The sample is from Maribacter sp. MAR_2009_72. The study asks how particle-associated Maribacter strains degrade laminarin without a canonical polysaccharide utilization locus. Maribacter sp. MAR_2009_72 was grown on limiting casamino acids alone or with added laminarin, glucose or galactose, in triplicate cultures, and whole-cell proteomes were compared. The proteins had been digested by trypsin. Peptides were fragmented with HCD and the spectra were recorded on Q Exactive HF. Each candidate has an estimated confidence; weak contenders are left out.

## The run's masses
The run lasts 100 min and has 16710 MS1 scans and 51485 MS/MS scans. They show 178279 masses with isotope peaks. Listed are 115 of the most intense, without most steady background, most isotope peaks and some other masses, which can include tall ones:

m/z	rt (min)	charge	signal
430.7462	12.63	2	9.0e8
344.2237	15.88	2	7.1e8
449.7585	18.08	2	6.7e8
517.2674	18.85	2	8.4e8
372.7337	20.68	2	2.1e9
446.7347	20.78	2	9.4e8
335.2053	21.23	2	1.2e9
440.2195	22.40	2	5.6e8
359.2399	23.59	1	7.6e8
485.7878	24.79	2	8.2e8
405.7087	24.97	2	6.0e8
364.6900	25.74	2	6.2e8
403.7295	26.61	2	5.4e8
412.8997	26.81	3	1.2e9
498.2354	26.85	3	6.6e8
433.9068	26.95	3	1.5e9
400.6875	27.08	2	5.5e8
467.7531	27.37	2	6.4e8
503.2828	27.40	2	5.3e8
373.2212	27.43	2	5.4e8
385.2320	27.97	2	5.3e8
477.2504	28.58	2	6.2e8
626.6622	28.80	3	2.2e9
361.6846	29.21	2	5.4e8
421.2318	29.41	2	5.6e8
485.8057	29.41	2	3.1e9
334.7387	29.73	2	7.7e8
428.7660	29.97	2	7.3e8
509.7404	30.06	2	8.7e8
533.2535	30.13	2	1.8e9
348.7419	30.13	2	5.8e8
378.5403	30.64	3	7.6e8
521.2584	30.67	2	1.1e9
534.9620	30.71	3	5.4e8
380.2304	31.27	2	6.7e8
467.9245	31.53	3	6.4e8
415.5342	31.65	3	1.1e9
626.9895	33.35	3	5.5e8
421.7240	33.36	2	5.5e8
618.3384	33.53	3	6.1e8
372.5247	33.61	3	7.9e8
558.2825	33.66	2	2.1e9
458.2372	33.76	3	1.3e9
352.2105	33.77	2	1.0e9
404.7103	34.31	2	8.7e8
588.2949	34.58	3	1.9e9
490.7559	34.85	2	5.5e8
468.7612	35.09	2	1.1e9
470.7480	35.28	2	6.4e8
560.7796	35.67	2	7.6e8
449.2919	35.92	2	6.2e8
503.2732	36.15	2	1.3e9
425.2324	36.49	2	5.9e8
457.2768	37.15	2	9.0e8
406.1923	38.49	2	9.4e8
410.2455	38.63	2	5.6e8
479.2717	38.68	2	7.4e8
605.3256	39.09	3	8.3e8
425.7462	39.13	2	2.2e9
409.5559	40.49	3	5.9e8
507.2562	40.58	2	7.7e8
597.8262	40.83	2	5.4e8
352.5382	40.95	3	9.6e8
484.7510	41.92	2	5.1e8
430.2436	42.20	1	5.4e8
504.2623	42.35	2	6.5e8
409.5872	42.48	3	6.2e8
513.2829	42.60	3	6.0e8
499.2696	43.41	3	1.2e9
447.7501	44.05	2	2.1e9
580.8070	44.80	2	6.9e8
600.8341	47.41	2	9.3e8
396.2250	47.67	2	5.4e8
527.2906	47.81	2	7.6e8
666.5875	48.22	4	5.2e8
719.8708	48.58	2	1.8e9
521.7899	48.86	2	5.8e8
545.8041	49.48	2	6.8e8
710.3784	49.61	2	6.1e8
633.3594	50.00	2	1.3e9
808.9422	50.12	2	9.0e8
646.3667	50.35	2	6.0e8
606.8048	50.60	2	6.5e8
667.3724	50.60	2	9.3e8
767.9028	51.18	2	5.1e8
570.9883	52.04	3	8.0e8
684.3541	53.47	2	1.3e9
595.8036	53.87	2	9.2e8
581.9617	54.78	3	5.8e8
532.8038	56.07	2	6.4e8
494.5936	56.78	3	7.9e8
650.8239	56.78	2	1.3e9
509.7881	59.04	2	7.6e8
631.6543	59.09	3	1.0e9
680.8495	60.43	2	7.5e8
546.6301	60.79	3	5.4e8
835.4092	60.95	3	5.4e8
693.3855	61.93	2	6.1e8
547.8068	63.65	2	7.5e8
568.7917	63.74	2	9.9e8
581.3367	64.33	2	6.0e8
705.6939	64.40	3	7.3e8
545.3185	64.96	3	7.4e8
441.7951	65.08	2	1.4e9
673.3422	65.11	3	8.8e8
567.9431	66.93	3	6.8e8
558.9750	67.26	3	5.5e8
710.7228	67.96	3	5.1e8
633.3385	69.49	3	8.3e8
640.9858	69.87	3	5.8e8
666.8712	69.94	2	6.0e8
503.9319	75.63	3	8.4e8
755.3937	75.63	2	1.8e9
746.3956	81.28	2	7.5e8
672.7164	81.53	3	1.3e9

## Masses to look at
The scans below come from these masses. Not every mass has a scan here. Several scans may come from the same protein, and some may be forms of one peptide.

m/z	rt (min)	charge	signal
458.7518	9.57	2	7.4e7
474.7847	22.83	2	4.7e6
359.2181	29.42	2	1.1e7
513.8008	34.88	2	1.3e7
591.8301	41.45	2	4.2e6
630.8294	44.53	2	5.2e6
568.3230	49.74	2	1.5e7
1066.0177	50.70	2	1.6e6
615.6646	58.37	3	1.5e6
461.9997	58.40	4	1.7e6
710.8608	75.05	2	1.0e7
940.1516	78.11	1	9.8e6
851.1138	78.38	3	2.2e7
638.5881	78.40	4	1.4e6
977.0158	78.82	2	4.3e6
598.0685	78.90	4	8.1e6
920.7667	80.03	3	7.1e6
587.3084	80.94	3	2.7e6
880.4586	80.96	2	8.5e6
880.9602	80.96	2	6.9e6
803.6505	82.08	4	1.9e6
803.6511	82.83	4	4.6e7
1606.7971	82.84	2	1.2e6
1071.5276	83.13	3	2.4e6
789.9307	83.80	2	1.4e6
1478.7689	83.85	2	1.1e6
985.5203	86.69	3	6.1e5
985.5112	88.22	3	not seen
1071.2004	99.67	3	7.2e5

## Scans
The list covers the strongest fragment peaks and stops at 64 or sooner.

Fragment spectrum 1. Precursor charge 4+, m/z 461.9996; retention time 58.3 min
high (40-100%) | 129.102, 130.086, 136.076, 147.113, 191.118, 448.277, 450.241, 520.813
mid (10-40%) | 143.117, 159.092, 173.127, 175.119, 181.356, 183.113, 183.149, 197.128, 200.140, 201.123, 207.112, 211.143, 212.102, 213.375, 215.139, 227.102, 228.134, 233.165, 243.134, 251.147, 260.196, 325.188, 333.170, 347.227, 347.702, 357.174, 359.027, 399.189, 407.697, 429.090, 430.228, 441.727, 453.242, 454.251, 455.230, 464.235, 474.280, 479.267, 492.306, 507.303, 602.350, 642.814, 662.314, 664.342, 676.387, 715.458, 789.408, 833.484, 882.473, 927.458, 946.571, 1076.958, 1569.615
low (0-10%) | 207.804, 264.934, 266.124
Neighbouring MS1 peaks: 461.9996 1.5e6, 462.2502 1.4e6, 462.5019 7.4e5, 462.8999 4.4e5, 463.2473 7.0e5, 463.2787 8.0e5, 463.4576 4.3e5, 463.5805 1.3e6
Annotated peaks: {"129.102": "y1-H2O", "130.086": "y1-NH3", "147.113": "y1", "191.118": "a2", "260.196": "y2", "347.227": "y3", "357.174": "b6^2", "399.189": "b7-NH3^2", "407.697": "b7^2", "448.277": "y4", "455.230": "b8-H2O^2", "464.235": "b8^2", "507.303": "y9-H2O^2", "642.814": "b11^2", "676.387": "y6", "927.458": "b8"}
Matches:
#1 AFKDHNTILEDLTSIK (prob. 0.98)

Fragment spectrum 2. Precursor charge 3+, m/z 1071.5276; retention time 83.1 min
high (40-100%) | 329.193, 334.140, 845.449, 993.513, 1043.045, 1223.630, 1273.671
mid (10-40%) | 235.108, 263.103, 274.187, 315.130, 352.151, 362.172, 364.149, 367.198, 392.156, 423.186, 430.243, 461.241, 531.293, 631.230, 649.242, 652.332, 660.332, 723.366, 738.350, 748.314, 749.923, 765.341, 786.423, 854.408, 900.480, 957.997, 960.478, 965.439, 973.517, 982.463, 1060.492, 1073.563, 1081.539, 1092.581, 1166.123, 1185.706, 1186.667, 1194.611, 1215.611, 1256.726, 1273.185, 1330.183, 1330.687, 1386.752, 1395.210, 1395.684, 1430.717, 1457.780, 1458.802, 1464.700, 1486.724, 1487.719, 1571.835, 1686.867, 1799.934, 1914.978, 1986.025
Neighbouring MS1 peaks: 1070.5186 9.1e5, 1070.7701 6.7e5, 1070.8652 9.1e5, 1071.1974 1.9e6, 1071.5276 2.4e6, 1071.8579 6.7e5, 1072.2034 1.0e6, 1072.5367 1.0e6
Annotated peaks: {"235.108": "internal YA", "263.103": "internal DF", "315.130": "internal AEN", "329.193": "y3", "334.140": "b3-H2O", "352.151": "b3", "362.172": "internal VDF", "364.149": "internal YAE", "423.186": "b4", "430.243": "y4", "461.241": "internal VDFV", "531.293": "y5", "649.242": "b6-NH3", "660.332": "y6", "748.314": "b7-NH3", "765.341": "b7", "786.423": "y15^2", "845.449": "y8", "900.480": "y17^2", "957.997": "y18^2", "960.478": "y9", "993.513": "y19^2", "1043.045": "y20^2", "1073.563": "y10", "1092.581": "y21^2", "1166.123": "y22^2", "1223.630": "y23^2", "1273.671": "y12", "1330.183": "y25^2", "1330.687": "y25^2+i", "1386.752": "y13", "1457.780": "y14", "1571.835": "y15", "1686.867": "y16", "1799.934": "y17", "1914.978": "y18", "1986.025": "y19"}
Matches:
#1 STYAENVDFVVADLDNAISLLDGKETTPGR isolated at M+2 (prob. 0.95)

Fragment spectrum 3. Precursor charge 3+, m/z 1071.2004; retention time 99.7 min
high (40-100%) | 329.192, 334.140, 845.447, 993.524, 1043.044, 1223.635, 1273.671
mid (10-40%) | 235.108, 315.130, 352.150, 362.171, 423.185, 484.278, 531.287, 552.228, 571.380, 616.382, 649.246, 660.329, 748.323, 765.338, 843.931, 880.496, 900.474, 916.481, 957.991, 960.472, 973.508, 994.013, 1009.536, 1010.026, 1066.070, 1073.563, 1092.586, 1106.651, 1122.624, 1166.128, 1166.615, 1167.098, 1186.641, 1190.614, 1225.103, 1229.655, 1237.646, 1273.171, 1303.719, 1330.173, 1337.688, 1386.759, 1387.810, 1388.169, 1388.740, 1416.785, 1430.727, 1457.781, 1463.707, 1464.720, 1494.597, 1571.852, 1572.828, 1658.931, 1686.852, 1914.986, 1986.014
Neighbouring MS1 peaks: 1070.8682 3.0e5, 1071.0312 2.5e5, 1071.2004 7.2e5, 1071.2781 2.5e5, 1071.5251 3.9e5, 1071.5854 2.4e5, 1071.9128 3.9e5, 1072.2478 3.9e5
Annotated peaks: {"235.108": "internal YA", "315.130": "internal AEN", "329.192": "y3", "334.140": "b3-H2O", "352.150": "b3", "362.171": "internal VDF", "423.185": "b4", "531.287": "y5", "552.228": "b5", "649.246": "b6-NH3", "660.329": "y6", "748.323": "b7-NH3", "765.338": "b7", "843.931": "y16^2", "845.447": "y8", "900.474": "y17^2", "957.991": "y18^2", "960.472": "y9", "993.524": "y19^2", "1043.044": "y20^2", "1073.563": "y10", "1092.586": "y21^2", "1166.128": "y22^2", "1186.641": "y11", "1223.635": "y23^2", "1273.171": "y24^2", "1273.671": "y12", "1330.173": "y25^2", "1386.759": "y13", "1457.781": "y14", "1571.852": "y15", "1686.852": "y16", "1914.986": "y18", "1986.014": "y19"}
Matches:
#1 STYAENVDFVVADLDNAISLLDGKETTPGR isolated at M+1 (prob. 0.99)

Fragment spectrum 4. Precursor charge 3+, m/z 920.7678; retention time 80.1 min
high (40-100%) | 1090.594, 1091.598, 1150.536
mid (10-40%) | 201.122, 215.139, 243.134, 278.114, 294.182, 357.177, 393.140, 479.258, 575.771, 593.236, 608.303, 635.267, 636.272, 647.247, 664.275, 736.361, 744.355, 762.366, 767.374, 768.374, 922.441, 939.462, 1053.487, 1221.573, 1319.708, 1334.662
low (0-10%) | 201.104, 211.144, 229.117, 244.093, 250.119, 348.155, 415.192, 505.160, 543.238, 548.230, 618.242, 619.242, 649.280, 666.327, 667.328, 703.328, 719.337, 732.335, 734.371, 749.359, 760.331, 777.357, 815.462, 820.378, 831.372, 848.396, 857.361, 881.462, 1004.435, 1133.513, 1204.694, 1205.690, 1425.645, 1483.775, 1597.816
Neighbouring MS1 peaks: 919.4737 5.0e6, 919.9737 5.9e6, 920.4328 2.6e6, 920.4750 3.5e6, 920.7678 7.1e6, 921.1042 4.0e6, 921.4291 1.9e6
Annotated peaks: {"215.139": "b2", "294.182": "y2", "348.155": "internal PSY", "479.258": "y4", "543.238": "internal PMWQ", "575.771": "y9^2", "593.236": "internal PSYMN", "608.303": "y5", "664.275": "internal PSYMNA", "719.337": "y6-NH3", "734.371": "a7", "736.361": "y6", "744.355": "b7-H2O", "762.366": "b7", "922.441": "y7", "1053.487": "y8", "1133.513": "y9-NH3", "1150.536": "y9", "1221.573": "y10", "1334.662": "y11", "1425.645": "b13"}
Matches:
#1 LTDEFGVPSYMNALAPMWQEGQFK isolated at M+1 (prob. 0.90)

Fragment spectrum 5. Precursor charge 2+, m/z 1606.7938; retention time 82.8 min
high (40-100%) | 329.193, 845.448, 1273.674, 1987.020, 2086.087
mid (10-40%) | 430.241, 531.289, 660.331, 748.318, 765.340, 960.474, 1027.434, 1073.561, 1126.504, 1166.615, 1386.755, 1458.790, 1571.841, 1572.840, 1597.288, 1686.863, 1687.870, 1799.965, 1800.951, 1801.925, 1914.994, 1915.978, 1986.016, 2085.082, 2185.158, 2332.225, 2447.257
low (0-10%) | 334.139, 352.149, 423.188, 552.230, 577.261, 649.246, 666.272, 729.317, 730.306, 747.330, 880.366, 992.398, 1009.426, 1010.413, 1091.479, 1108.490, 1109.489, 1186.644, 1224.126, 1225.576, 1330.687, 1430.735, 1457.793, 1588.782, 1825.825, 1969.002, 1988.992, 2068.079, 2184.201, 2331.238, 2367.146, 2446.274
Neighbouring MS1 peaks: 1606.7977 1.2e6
Annotated peaks: {"329.193": "y3", "334.139": "b3-H2O", "352.149": "b3", "423.188": "b4", "430.241": "y4", "531.289": "y5", "552.230": "b5", "649.246": "b6-NH3", "660.331": "y6", "666.272": "b6", "747.330": "b7-H2O", "748.318": "b7-NH3", "765.340": "b7", "845.448": "y8", "880.366": "b8", "960.474": "y9", "1009.426": "b9-H2O", "1010.413": "b9-NH3", "1027.434": "b9", "1073.561": "y10", "1108.490": "b10-H2O", "1109.489": "b10-NH3", "1126.504": "b10", "1166.615": "y22^2", "1186.644": "y11", "1224.126": "y23^2", "1225.576": "b11", "1273.674": "y12", "1330.687": "y25^2", "1386.755": "y13", "1430.735": "y27^2", "1457.793": "y14", "1458.790": "y14+i", "1572.840": "y15", "1597.288": "precursor-H2O^2", "1687.870": "y16", "1800.951": "y17", "1825.825": "b17", "1915.978": "y18", "1969.002": "y19-H2O", "1987.020": "y19", "2068.079": "y20-H2O", "2086.087": "y20", "2185.158": "y21", "2332.225": "y22", "2367.146": "b22", "2447.257": "y23"}
Matches:
#1 STYAENVDFVVADLDN[+0.9840]AISLLDGKETTPGR isolated at M+1 (prob. 0.85)

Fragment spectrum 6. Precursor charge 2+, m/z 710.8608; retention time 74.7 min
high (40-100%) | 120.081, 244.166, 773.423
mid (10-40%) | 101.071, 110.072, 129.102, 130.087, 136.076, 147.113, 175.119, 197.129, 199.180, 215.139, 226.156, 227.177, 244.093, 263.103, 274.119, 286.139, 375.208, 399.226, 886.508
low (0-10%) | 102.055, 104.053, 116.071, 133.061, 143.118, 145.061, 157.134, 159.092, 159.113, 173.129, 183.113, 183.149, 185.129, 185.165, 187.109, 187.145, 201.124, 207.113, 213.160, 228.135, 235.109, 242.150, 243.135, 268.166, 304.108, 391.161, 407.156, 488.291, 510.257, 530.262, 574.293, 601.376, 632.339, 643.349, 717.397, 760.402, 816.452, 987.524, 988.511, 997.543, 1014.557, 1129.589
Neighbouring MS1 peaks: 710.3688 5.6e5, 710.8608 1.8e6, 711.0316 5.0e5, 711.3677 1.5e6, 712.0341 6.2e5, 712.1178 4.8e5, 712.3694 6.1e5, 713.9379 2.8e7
Annotated peaks: {"101.071": "immonium Q", "104.053": "immonium M", "120.081": "immonium F", "129.102": "y1-H2O", "130.087": "y1-NH3", "145.061": "b2", "147.113": "y1", "199.180": "internal IL-CO", "207.113": "internal SF-CO", "226.156": "y2-H2O", "227.177": "internal IL", "235.109": "internal SF", "242.150": "internal QL", "244.093": "internal DQ", "244.166": "y2", "263.103": "internal FD", "274.119": "b3-H2O", "286.139": "internal LGD", "375.208": "y3", "391.161": "internal FDQ", "399.226": "internal LGDI", "407.156": "b4", "488.291": "y4", "601.376": "y5", "773.423": "y7", "886.508": "y8", "997.543": "y9-NH3", "1014.557": "y9", "1129.589": "y10"}
Matches:
#1 GSFDQLGDILMPK (prob. 0.99)

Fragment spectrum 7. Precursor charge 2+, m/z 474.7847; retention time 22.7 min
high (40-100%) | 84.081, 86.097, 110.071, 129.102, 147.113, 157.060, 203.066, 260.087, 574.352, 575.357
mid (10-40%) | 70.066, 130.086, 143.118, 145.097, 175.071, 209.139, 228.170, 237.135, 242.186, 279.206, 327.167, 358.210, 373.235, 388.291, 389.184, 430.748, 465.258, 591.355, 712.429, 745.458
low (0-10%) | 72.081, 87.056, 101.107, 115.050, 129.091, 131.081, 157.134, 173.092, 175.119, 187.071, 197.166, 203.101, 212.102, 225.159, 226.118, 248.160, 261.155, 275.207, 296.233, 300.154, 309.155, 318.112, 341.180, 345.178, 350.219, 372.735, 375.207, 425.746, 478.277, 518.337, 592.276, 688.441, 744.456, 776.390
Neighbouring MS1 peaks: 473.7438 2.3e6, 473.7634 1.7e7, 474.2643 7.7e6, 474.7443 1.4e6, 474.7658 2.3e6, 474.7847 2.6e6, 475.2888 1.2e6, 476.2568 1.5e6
Annotated peaks: {"70.066": "immonium P", "72.081": "immonium V", "84.081": "immonium K-NH3", "86.097": "immonium L/I", "87.056": "immonium N", "101.107": "immonium K", "110.071": "immonium H", "129.102": "y1-H2O", "130.086": "y1-NH3", "147.113": "y1", "209.139": "a2", "237.135": "b2", "261.155": "y2", "341.180": "y3-NH3", "350.219": "b3", "358.210": "y3", "478.277": "b4", "591.355": "b5", "712.429": "y6"}
Matches:
#1 HVIQLPNK (prob. 0.99)

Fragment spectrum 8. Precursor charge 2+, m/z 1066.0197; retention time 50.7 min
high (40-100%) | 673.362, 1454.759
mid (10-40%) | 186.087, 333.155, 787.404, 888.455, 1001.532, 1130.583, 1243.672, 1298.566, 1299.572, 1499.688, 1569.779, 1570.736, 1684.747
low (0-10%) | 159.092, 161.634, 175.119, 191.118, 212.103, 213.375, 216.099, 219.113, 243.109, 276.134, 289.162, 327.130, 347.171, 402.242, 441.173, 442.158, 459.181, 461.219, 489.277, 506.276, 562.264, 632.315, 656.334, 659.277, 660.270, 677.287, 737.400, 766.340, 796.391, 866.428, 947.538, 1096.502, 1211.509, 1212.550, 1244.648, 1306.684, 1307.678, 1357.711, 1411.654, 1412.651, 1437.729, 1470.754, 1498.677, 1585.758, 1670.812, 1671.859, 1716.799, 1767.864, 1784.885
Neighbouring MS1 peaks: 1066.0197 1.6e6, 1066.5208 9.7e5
Annotated peaks: {"175.119": "y1", "191.118": "a2", "212.103": "internal PN", "216.099": "internal NT", "219.113": "b2", "243.109": "internal QN", "276.134": "internal FQ", "289.162": "y2", "327.130": "internal DPN", "347.171": "b3", "402.242": "y3", "459.181": "internal QNTD", "461.219": "b4", "489.277": "y4", "562.264": "b5", "656.334": "y6-NH3", "659.277": "b6-H2O", "660.270": "b6-NH3", "673.362": "y6", "677.287": "b6", "787.404": "y7", "888.455": "y8", "1001.532": "y9", "1130.583": "y10", "1243.672": "y11", "1357.711": "y12", "1437.729": "y13-NH3", "1454.759": "y13", "1569.779": "y14", "1670.812": "y15", "1767.864": "y16-NH3", "1784.885": "y16"}
Matches:
#1 AFQNTDPNIELTNPSSLNR (prob. 0.99)

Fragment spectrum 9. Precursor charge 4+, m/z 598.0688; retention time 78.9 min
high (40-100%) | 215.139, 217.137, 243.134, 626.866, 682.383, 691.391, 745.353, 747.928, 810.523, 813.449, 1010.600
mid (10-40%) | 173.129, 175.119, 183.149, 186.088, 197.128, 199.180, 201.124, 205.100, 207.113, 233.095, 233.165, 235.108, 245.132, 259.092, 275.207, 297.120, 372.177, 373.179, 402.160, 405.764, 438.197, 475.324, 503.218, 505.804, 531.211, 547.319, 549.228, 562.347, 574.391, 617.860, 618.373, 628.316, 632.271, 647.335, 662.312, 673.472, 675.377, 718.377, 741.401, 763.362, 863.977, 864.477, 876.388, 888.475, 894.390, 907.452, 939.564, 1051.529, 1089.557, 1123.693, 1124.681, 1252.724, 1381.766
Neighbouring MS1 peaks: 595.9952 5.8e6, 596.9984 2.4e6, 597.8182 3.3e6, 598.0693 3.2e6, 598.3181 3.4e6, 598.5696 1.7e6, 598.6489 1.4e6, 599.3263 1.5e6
Annotated peaks: {"173.129": "internal SL-CO", "186.088": "internal GQ", "197.128": "internal LT-H2O", "201.124": "internal SL", "205.100": "internal TM-CO", "207.113": "a2", "215.139": "internal LT", "217.137": "internal MI-CO", "233.095": "internal TM", "235.108": "b2", "243.134": "internal IE", "245.132": "internal MI", "259.092": "internal EE", "275.207": "y2", "372.177": "internal IEE", "402.160": "internal SEGQ", "405.764": "y7^2", "475.324": "y4", "503.218": "internal MIEE", "505.804": "y9^2", "549.228": "b5", "562.347": "y10^2", "574.391": "y5", "617.860": "y11-H2O^2", "626.866": "y11^2", "662.312": "b6", "682.383": "y12-H2O^2", "691.391": "y12^2", "745.353": "b7-H2O", "747.928": "y13^2", "763.362": "b7", "810.523": "y7", "813.449": "y14^2", "863.977": "y15^2", "864.477": "y15^2+i", "876.388": "b8-H2O", "894.390": "b8", "939.564": "y8", "1010.600": "y9", "1123.693": "y10", "1252.724": "y11", "1381.766": "y12"}
Matches:
#1 FSEGQLTMIEEIAEHVVSLKK isolated at M+1 (prob. 0.99)

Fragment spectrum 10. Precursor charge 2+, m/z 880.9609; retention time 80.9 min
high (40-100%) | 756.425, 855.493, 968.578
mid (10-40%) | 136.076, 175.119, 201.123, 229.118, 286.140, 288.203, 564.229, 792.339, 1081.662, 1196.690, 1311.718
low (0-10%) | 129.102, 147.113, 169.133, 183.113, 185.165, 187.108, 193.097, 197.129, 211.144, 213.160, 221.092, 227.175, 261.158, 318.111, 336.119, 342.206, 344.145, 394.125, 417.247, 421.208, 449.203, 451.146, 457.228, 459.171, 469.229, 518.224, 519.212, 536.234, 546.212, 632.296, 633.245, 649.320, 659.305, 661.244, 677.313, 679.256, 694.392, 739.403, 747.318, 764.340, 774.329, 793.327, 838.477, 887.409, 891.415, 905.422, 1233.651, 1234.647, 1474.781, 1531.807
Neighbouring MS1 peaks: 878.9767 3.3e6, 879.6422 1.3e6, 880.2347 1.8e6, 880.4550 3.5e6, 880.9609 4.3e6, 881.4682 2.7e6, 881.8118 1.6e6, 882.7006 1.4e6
Annotated peaks: {"136.076": "immonium Y", "169.133": "internal VP-CO", "175.119": "y1", "185.165": "internal IV-CO", "193.097": "internal GY-CO", "197.129": "internal VP", "201.123": "a2", "211.144": "internal PL", "213.160": "internal IV", "221.092": "internal GY", "227.175": "internal LI", "229.118": "b2", "286.140": "b3", "288.203": "y2", "336.119": "internal GYD", "344.145": "internal DDL", "394.125": "internal YDD", "417.247": "y3", "421.208": "a4", "449.203": "b4", "451.146": "internal GYDD", "457.228": "internal DDLI", "469.229": "internal PLEE", "536.234": "a5", "564.229": "b5", "661.244": "b6-H2O", "679.256": "b6", "739.403": "y6-NH3", "756.425": "y6", "774.329": "b7-H2O", "792.339": "b7", "855.493": "y7", "887.409": "b8-H2O", "905.422": "b8", "968.578": "y8", "1081.662": "y9", "1196.690": "y10", "1311.718": "y11", "1474.781": "y12", "1531.807": "y13"}
Matches:
#1 DIGYDDLIVPLEEIR isolated at M+1 (prob. 0.99)

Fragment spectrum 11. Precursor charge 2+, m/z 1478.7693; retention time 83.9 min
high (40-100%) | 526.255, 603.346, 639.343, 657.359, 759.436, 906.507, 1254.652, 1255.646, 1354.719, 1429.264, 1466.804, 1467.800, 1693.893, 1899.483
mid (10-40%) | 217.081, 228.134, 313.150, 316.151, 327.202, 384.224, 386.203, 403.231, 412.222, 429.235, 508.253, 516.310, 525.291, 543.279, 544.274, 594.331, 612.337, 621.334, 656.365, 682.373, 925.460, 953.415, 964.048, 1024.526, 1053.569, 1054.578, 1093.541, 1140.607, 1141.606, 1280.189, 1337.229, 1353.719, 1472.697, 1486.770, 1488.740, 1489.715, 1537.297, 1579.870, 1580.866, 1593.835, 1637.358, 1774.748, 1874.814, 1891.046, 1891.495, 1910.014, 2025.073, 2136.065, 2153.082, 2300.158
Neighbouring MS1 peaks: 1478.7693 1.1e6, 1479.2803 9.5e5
Annotated peaks: {"217.081": "b2", "228.134": "internal LN", "316.151": "b3", "327.202": "internal VLN", "386.203": "y4-NH3", "403.231": "y4", "429.235": "b4", "516.310": "y5", "526.255": "b5-NH3", "543.279": "b5", "603.346": "y6", "639.343": "b6-NH3", "656.365": "b6", "759.436": "y8", "906.507": "y9", "1053.569": "y10", "1054.578": "y10+i", "1140.607": "y11", "1141.606": "y11+i", "1254.652": "y12", "1255.646": "y23-NH3^2", "1353.719": "y13", "1354.719": "y13+i", "1466.804": "y14", "1467.800": "y14+i", "1472.697": "b13-NH3", "1489.715": "b13", "1579.870": "y15", "1580.866": "y15+i", "1910.014": "y18", "2136.065": "y20-NH3", "2153.082": "y20", "2300.158": "y21"}
Matches:
#1 SEVLNLFQDSQN[+0.9840]ILVNSFFGVSLNAAK isolated at M+1 (prob. 0.50)
#2 SEVLNLFQDSQ[+0.9840]NILVNSFFGVSLNAAK isolated at M+1 (prob. 0.35)

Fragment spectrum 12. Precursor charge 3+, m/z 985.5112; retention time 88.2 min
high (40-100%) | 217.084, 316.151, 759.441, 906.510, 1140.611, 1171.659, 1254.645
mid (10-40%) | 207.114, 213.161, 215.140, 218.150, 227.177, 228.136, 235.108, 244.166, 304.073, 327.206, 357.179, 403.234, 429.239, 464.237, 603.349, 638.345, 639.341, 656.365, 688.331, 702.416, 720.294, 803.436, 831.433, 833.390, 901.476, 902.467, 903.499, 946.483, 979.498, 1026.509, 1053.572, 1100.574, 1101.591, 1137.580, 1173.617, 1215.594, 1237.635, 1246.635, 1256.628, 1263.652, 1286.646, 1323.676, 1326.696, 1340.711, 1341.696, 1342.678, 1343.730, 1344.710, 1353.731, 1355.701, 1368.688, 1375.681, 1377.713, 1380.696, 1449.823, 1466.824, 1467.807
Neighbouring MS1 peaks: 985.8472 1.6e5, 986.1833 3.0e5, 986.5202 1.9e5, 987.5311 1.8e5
Annotated peaks: {"207.114": "internal SF-CO", "213.161": "internal VL", "217.084": "b2", "218.150": "y2", "227.177": "internal IL", "228.136": "internal LN", "235.108": "internal SF", "316.151": "b3", "327.206": "internal VLN", "403.234": "y4", "429.239": "b4", "603.349": "y6", "638.345": "b6-H2O", "639.341": "b6-NH3", "656.365": "b6", "702.416": "y7", "759.441": "y8", "803.436": "b7", "906.510": "y9", "979.498": "precursor-H2O^3", "1053.572": "y10", "1140.611": "y11", "1237.635": "y12-NH3", "1254.645": "y12", "1263.652": "y23^2", "1353.731": "y13", "1375.681": "b12", "1466.824": "y14"}
Matches:
#1 SEVLNLFQDSQNILVNSFFGVSLNAAK (prob. 0.99)

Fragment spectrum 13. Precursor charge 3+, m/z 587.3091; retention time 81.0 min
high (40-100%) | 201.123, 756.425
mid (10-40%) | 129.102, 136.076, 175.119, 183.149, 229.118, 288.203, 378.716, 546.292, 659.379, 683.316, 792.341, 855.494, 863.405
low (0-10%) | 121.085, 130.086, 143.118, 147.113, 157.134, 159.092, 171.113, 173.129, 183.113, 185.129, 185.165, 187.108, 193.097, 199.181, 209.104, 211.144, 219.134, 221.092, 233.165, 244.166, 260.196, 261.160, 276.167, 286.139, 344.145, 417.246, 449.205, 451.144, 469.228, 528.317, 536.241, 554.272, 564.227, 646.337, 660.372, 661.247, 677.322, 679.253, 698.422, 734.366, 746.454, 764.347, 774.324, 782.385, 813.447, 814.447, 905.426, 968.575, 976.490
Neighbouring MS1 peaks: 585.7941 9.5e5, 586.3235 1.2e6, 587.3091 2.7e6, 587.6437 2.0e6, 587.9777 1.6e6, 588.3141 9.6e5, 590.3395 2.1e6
Annotated peaks: {"136.076": "immonium Y", "143.118": "internal IG-CO", "171.113": "internal IG", "175.119": "y1", "183.149": "internal PL-CO", "193.097": "internal GY-CO", "201.123": "a2", "211.144": "internal PL", "221.092": "internal GY", "229.118": "b2", "286.139": "b3", "288.203": "y2", "344.145": "internal DDL", "378.716": "y6^2", "417.246": "y3", "449.205": "b4", "451.144": "internal GYDD", "469.228": "internal PLEE", "546.292": "y4", "564.227": "b5", "659.379": "y5", "661.247": "b6-H2O", "679.253": "b6", "756.425": "y6", "764.347": "a7", "774.324": "b7-H2O", "792.341": "b7", "855.494": "y7", "905.426": "b8", "968.575": "y8"}
Matches:
#1 DIGYDDLIVPLEEIR (prob. 0.99)

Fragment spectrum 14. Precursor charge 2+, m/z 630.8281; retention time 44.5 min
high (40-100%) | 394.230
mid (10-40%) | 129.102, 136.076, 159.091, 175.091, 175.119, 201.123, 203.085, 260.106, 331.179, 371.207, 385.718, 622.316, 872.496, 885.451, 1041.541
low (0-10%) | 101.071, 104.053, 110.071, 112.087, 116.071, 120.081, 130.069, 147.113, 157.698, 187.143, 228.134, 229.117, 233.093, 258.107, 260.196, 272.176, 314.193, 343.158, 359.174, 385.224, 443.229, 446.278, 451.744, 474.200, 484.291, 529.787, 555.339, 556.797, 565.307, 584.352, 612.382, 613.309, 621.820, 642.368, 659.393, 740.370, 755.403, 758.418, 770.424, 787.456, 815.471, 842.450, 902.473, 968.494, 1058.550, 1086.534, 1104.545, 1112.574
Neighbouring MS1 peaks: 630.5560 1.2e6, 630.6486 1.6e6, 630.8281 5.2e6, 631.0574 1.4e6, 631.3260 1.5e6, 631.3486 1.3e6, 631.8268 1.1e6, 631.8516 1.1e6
Annotated peaks: {"101.071": "immonium Q", "104.053": "immonium M", "112.087": "immonium R-NH3", "175.091": "a2", "175.119": "y1", "203.085": "b2", "228.134": "internal AGV", "260.106": "b3", "314.193": "y2-NH3", "331.179": "a4", "343.158": "internal VDQ", "359.174": "b4", "385.224": "y6-H2O^2", "385.718": "y6-NH3^2", "394.230": "y6^2", "443.229": "y7-NH3^2", "451.744": "y7^2", "474.200": "b5", "529.787": "y9^2", "555.339": "y4-NH3", "556.797": "y10-NH3^2", "565.307": "y10^2", "621.820": "precursor-H2O^2", "622.316": "precursor-NH3^2", "642.368": "y5-NH3", "659.393": "y5", "770.424": "y6-NH3", "787.456": "y6", "885.451": "y7-NH3", "902.473": "y7", "1041.541": "y9-NH3", "1086.534": "b10", "1112.574": "y10-NH3"}
Matches:
#1 MAGVDQSQLRR (prob. 0.99)

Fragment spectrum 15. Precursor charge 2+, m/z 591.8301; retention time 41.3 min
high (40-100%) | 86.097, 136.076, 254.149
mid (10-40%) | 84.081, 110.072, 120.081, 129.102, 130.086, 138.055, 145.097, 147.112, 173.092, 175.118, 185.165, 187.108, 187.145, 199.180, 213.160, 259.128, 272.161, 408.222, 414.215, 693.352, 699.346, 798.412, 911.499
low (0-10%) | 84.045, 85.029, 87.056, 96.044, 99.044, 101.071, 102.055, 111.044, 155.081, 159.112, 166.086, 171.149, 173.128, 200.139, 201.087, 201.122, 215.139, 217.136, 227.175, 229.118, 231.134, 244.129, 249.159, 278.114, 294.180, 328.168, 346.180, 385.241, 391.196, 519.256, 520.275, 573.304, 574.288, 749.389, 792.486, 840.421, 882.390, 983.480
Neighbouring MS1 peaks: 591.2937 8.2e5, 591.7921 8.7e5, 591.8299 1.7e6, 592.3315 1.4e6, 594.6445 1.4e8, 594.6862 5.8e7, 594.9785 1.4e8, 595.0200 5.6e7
Annotated peaks: {"84.045": "immonium Q-NH3", "84.081": "immonium K-NH3", "86.097": "immonium L/I", "87.056": "immonium N", "101.071": "immonium Q", "120.081": "immonium F", "129.102": "y1-H2O", "130.086": "y1-NH3", "136.076": "immonium Y", "145.097": "a2", "147.112": "y1", "155.081": "b2-H2O", "173.092": "b2", "173.128": "internal TV-CO", "185.165": "internal VI-CO", "201.122": "internal TV", "213.160": "internal VI", "254.149": "b3-H2O", "272.161": "b3", "294.180": "y2", "385.241": "b4", "391.196": "y3-NH3", "408.222": "y3", "519.256": "y4-NH3", "699.346": "y5", "798.412": "y6", "911.499": "y7"}
Matches:
#1 ATVIVYQNFK (prob. 0.99)

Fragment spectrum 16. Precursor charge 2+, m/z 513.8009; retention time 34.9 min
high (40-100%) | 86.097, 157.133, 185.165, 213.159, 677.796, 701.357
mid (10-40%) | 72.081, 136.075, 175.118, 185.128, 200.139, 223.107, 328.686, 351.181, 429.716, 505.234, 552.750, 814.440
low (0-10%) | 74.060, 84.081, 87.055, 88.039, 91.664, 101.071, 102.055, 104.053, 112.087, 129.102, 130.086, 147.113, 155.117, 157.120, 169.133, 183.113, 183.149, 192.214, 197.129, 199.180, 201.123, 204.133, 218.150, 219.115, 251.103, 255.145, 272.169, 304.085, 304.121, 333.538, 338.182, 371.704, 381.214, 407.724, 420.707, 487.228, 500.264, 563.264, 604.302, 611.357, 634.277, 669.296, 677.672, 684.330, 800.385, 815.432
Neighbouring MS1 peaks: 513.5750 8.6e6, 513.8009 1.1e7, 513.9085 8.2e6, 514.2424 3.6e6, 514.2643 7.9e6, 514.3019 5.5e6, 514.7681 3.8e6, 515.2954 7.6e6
Annotated peaks: {"72.081": "immonium V", "86.097": "immonium L/I", "87.055": "immonium N", "102.055": "immonium E", "112.087": "immonium R-NH3", "169.133": "internal PV-CO", "175.118": "y1", "185.165": "a2", "197.129": "internal PV", "213.159": "b2", "351.181": "y6^2", "407.724": "y7^2", "487.228": "y4-H2O", "505.234": "y4", "604.302": "y5", "684.330": "y6-NH3", "701.357": "y6", "814.440": "y7"}
Matches:
#1 VILPVSNER (prob. 0.85)
Source protein: Diadenylate cyclase (dacA, A0A1H4P2Z1, Maribacter dokdonensis)

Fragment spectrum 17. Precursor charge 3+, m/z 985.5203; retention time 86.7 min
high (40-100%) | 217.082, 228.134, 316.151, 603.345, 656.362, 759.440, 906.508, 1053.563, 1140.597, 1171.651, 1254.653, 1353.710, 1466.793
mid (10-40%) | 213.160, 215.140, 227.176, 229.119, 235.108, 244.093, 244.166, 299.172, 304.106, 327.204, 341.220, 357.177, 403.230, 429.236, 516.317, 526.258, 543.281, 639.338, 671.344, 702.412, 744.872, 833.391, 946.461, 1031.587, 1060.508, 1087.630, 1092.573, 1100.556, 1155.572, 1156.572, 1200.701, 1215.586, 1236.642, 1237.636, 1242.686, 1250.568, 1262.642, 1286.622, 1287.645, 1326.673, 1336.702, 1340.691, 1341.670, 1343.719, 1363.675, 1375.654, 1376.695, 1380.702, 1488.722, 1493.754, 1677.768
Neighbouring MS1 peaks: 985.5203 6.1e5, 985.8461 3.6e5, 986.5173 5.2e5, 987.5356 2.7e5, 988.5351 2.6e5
Same precursor as scan 12, but 2 min earlier. The peaks in common include that scan's y7, y8, y9, y10, y11, y12, y13 and y14.
Annotated peaks: {"213.160": "internal VL", "217.082": "b2", "227.176": "internal IL", "228.134": "internal LN", "229.119": "internal EV", "235.108": "internal SF", "244.093": "internal QD", "299.172": "internal LNA", "316.151": "b3", "327.204": "internal VLN", "341.220": "internal LNL", "403.230": "y4", "429.236": "b4", "516.317": "y5", "526.258": "b5-NH3", "543.281": "b5", "603.345": "y6", "639.338": "b6-NH3", "656.362": "b6", "702.412": "y7", "759.440": "y8", "906.508": "y9", "1053.563": "y10", "1140.597": "y11", "1236.642": "y12-H2O", "1237.636": "y12-NH3", "1254.653": "y12", "1336.702": "y13-NH3", "1353.710": "y13", "1375.654": "b12", "1466.793": "y14", "1488.722": "b13"}
Matches:
#1 SEVLNLFQDSQNILVNSFFGVSLNAAK (prob. 0.90)

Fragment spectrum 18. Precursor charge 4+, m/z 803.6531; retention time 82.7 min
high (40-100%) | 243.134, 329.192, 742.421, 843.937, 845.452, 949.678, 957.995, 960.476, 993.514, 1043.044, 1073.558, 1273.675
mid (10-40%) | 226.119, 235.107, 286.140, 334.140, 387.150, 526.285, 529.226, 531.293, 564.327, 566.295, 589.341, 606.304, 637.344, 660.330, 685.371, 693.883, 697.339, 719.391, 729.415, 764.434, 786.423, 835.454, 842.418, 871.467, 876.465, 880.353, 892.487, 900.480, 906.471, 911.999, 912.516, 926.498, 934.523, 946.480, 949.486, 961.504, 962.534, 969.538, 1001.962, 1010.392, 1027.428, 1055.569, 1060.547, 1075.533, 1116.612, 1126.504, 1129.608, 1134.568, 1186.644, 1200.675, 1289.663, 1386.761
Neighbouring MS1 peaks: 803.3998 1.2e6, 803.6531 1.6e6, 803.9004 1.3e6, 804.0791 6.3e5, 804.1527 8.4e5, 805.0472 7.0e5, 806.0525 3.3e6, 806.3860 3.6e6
Annotated peaks: {"235.107": "internal YA", "286.140": "internal VAD", "329.192": "y3", "334.140": "b3-H2O", "531.293": "y5", "637.344": "y12^2", "660.330": "y6", "685.371": "y13-NH3^2", "693.883": "y13^2", "786.423": "y15^2", "843.937": "y16^2", "845.452": "y8", "900.480": "y17^2", "949.486": "y18-NH3^2", "957.995": "y18^2", "960.476": "y9", "993.514": "y19^2", "1027.428": "b9", "1043.044": "y20^2", "1073.558": "y10", "1126.504": "b10", "1186.644": "y11", "1273.675": "y12", "1386.761": "y13"}
Matches:
#1 STYAENVDFVVADLDNAISLLDGKETTPGR isolated at M+1 (prob. 0.99)

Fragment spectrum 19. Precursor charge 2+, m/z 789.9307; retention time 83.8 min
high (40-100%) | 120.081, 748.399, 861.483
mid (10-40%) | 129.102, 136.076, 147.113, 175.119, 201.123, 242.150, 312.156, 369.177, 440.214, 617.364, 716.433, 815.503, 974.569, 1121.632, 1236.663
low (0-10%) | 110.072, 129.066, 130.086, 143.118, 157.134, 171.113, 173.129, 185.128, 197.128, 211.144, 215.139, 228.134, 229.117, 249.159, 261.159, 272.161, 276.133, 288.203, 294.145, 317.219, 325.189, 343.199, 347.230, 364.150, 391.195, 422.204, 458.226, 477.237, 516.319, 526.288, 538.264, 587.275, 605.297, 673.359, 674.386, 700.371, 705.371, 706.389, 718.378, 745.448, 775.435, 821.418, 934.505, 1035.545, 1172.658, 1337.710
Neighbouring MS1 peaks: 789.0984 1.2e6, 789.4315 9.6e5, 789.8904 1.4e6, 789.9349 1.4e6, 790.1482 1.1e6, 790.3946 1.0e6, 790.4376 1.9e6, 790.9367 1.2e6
Annotated peaks: {"120.081": "immonium F", "129.066": "b2", "143.118": "internal GL-CO", "171.113": "internal GL", "175.119": "y1", "197.128": "internal LT-H2O", "211.144": "internal LP", "215.139": "internal LT", "242.150": "b3", "261.159": "internal FL", "272.161": "internal GLT", "325.189": "b4-H2O", "343.199": "b4", "364.150": "internal TDF", "391.195": "y3", "440.214": "b5-H2O", "458.226": "b5", "477.237": "internal LTDF", "538.264": "y4", "605.297": "b6", "700.371": "b7-H2O", "718.378": "b7", "748.399": "y6", "861.483": "y7", "974.569": "y8", "1121.632": "y9", "1236.663": "y10", "1337.710": "y11"}
Matches:
#1 AGLTDFLLPLFSER (prob. 0.99)

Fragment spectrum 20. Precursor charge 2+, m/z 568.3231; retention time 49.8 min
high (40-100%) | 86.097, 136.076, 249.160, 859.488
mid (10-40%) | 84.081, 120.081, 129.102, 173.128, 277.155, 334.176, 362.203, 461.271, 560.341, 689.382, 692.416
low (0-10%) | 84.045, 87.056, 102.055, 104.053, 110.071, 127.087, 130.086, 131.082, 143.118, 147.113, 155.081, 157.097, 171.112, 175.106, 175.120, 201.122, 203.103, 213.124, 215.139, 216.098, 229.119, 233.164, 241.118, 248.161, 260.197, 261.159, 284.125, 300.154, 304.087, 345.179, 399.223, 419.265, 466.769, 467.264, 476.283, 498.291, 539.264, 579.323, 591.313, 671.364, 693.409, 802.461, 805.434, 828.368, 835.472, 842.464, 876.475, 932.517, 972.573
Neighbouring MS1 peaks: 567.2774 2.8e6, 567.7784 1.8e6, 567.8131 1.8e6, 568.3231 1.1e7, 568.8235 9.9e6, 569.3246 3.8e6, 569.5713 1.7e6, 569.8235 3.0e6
Annotated peaks: {"84.045": "immonium E-H2O", "84.081": "immonium K-NH3", "86.097": "immonium L/I", "87.056": "immonium N", "102.055": "immonium E", "129.102": "y1-H2O", "130.086": "y1-NH3", "136.076": "immonium Y", "143.118": "internal LG-CO", "147.113": "y1", "171.112": "internal LG", "201.122": "internal EV-CO", "216.098": "internal NT", "229.119": "internal EV", "248.161": "y2", "249.160": "a2", "277.155": "b2", "300.154": "internal GLE", "334.176": "b3", "345.179": "y3-NH3", "362.203": "y3", "399.223": "internal GLEV", "461.271": "y4", "560.341": "y5", "689.382": "y6", "802.461": "y7", "842.464": "y8-NH3", "859.488": "y8", "972.573": "y9"}
Matches:
#1 YLGLEVVNTK (prob. 0.99)

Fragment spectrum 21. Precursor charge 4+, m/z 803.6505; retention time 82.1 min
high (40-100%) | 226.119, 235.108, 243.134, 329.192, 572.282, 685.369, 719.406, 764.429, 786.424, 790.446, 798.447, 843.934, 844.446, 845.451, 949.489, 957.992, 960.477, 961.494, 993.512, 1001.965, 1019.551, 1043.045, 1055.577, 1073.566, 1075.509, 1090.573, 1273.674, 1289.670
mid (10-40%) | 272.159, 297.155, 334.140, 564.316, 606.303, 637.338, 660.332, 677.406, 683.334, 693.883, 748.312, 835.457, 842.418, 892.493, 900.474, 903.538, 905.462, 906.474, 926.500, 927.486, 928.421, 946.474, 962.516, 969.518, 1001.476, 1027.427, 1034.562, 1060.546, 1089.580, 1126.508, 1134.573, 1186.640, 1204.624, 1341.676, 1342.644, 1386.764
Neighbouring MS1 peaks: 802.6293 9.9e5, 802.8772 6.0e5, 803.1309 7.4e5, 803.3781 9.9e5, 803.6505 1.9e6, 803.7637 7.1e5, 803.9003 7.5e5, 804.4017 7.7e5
Annotated peaks: {"235.108": "internal YA", "272.159": "internal AIS", "329.192": "y3", "334.140": "b3-H2O", "637.338": "y12^2", "660.332": "y6", "685.369": "y13-NH3^2", "693.883": "y13^2", "748.312": "b7-NH3", "786.424": "y15^2", "843.934": "y16^2", "845.451": "y8", "900.474": "y17^2", "949.489": "y18-NH3^2", "957.992": "y18^2", "960.477": "y9", "993.512": "y19^2", "1027.427": "b9", "1043.045": "y20^2", "1073.566": "y10", "1126.508": "b10", "1186.640": "y11", "1273.674": "y12", "1386.764": "y13"}
Matches:
#1 STYAENVDFVVADLDNAISLLDGKETTPGR isolated at M+1 (prob. 0.99)

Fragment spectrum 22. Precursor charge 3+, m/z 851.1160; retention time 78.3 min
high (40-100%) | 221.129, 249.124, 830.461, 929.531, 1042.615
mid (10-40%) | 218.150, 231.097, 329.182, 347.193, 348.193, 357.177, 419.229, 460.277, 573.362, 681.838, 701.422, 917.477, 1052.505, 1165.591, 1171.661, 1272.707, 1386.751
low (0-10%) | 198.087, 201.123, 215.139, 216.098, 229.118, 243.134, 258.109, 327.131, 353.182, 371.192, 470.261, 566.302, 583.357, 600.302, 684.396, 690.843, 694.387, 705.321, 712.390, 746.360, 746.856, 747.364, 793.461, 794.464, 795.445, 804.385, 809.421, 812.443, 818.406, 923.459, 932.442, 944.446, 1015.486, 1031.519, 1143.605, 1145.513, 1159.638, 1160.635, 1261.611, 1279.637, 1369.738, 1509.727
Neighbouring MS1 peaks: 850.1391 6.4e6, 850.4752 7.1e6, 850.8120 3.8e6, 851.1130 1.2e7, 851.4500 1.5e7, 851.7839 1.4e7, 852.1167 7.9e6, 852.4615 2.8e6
Annotated peaks: {"198.087": "internal NT-H2O", "201.123": "y2-NH3", "215.139": "internal EL-CO", "216.098": "internal NT", "218.150": "y2", "221.129": "a2", "229.118": "internal VE", "231.097": "internal TE", "243.134": "internal EL", "249.124": "b2", "258.109": "internal EQ", "329.182": "y3-H2O", "347.193": "y3", "348.193": "b3", "353.182": "internal EQL-H2O", "357.177": "internal NEL", "371.192": "internal EQL", "419.229": "b4", "460.277": "y4", "470.261": "internal IVEQ", "566.302": "b5", "573.362": "y5", "681.838": "b12-H2O^2", "684.396": "y6-NH3", "690.843": "b12^2", "694.387": "b6", "701.422": "y6", "746.360": "b13-H2O^2", "746.856": "b13-NH3^2", "747.364": "b13-NH3^2+i", "809.421": "b7", "830.461": "y7", "923.459": "b8", "929.531": "y8", "1042.615": "y9", "1052.505": "b9", "1143.605": "y20-NH3^2", "1165.591": "b10", "1171.661": "y10", "1272.707": "y11", "1279.637": "b11", "1386.751": "y12", "1509.727": "b13"}
Matches:
#1 TFVAFKDNELNTEIVEQLLEAK (prob. 0.99)

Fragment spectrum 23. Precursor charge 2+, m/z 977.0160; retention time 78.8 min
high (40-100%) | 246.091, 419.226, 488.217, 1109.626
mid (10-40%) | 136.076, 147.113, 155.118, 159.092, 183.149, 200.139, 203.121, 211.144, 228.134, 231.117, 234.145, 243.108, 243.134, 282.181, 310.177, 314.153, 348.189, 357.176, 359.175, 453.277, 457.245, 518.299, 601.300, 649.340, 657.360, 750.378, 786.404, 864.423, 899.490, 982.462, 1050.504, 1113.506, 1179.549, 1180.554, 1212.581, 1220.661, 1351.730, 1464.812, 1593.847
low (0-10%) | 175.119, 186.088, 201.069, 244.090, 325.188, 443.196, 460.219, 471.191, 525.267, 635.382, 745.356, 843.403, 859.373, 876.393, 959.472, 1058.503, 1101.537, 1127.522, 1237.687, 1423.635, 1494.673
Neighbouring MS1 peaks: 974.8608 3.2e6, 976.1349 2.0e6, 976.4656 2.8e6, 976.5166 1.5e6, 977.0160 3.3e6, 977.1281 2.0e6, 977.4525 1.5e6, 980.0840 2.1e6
Annotated peaks: {"136.076": "immonium Y", "147.113": "y1", "183.149": "internal PI-CO", "200.139": "internal NI-CO", "211.144": "internal PI", "228.134": "internal NI", "243.108": "internal NQ", "243.134": "internal IE", "246.091": "b2", "310.177": "y2", "357.176": "internal NIE", "359.175": "b3", "457.245": "y3", "460.219": "a4", "471.191": "b4-NH3", "488.217": "b4", "601.300": "b5", "657.360": "y5", "786.404": "y6", "843.403": "b7", "899.490": "y7", "1109.626": "y9", "1220.661": "y10-NH3", "1237.687": "y10", "1351.730": "y11", "1464.812": "y12", "1593.847": "y13"}
Matches:
#1 MNIEINQPILESIFYK isolated at M+1 (prob. 0.99)
Source protein: Diadenylate cyclase (dacA, A0A1H4P2Z1, Maribacter dokdonensis)

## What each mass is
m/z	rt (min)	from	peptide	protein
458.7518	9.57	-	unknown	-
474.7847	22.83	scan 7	HVIQLPNK	-
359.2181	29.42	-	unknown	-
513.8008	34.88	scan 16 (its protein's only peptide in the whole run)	VILPVSNER	dacA (rests on one peptide)
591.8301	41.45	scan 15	ATVIVYQNFK	-
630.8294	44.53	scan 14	MAGVDQSQLRR	-
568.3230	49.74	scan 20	YLGLEVVNTK	-
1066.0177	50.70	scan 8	AFQNTDPNIELTNPSSLNR	-
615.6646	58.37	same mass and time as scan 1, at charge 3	AFKDHNTILEDLTSIK	-
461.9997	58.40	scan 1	AFKDHNTILEDLTSIK	-
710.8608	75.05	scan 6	GSFDQLGDILMPK	-
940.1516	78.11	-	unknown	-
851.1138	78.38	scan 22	TFVAFKDNELNTEIVEQLLEAK	-
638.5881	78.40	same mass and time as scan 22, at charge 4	TFVAFKDNELNTEIVEQLLEAK	-
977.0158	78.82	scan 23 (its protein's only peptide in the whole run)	MNIEINQPILESIFYK isolated at M+1	dacA (rests on one peptide)
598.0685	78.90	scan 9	FSEGQLTMIEEIAEHVVSLKK isolated at M+1	-
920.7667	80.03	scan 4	LTDEFGVPSYMNALAPMWQEGQFK isolated at M+1	-
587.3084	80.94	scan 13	DIGYDDLIVPLEEIR	-
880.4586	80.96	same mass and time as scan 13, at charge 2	DIGYDDLIVPLEEIR	-
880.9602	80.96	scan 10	DIGYDDLIVPLEEIR isolated at M+1	-
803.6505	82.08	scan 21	STYAENVDFVVADLDNAISLLDGKETTPGR isolated at M+1	-
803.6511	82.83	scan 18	STYAENVDFVVADLDNAISLLDGKETTPGR isolated at M+1	-
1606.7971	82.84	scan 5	STYAENVDFVVADLDN[+0.9840]AISLLDGKETTPGR isolated at M+1	-
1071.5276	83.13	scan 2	STYAENVDFVVADLDNAISLLDGKETTPGR isolated at M+2	-
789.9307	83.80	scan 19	AGLTDFLLPLFSER	-
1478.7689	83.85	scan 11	SEVLNLFQDSQN[+0.9840]ILVNSFFGVSLNAAK isolated at M+1 (uncertain)	-
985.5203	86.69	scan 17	SEVLNLFQDSQNILVNSFFGVSLNAAK	-
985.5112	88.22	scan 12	SEVLNLFQDSQNILVNSFFGVSLNAAK	-
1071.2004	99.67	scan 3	STYAENVDFVVADLDNAISLLDGKETTPGR isolated at M+1	-

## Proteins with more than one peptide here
- Scans 16 and 23: 2 peptides of Diadenylate cyclase (dacA, A0A1H4P2Z1, Maribacter dokdonensis). These scans cover residues 157-172 and 193-201 of its 262 residues.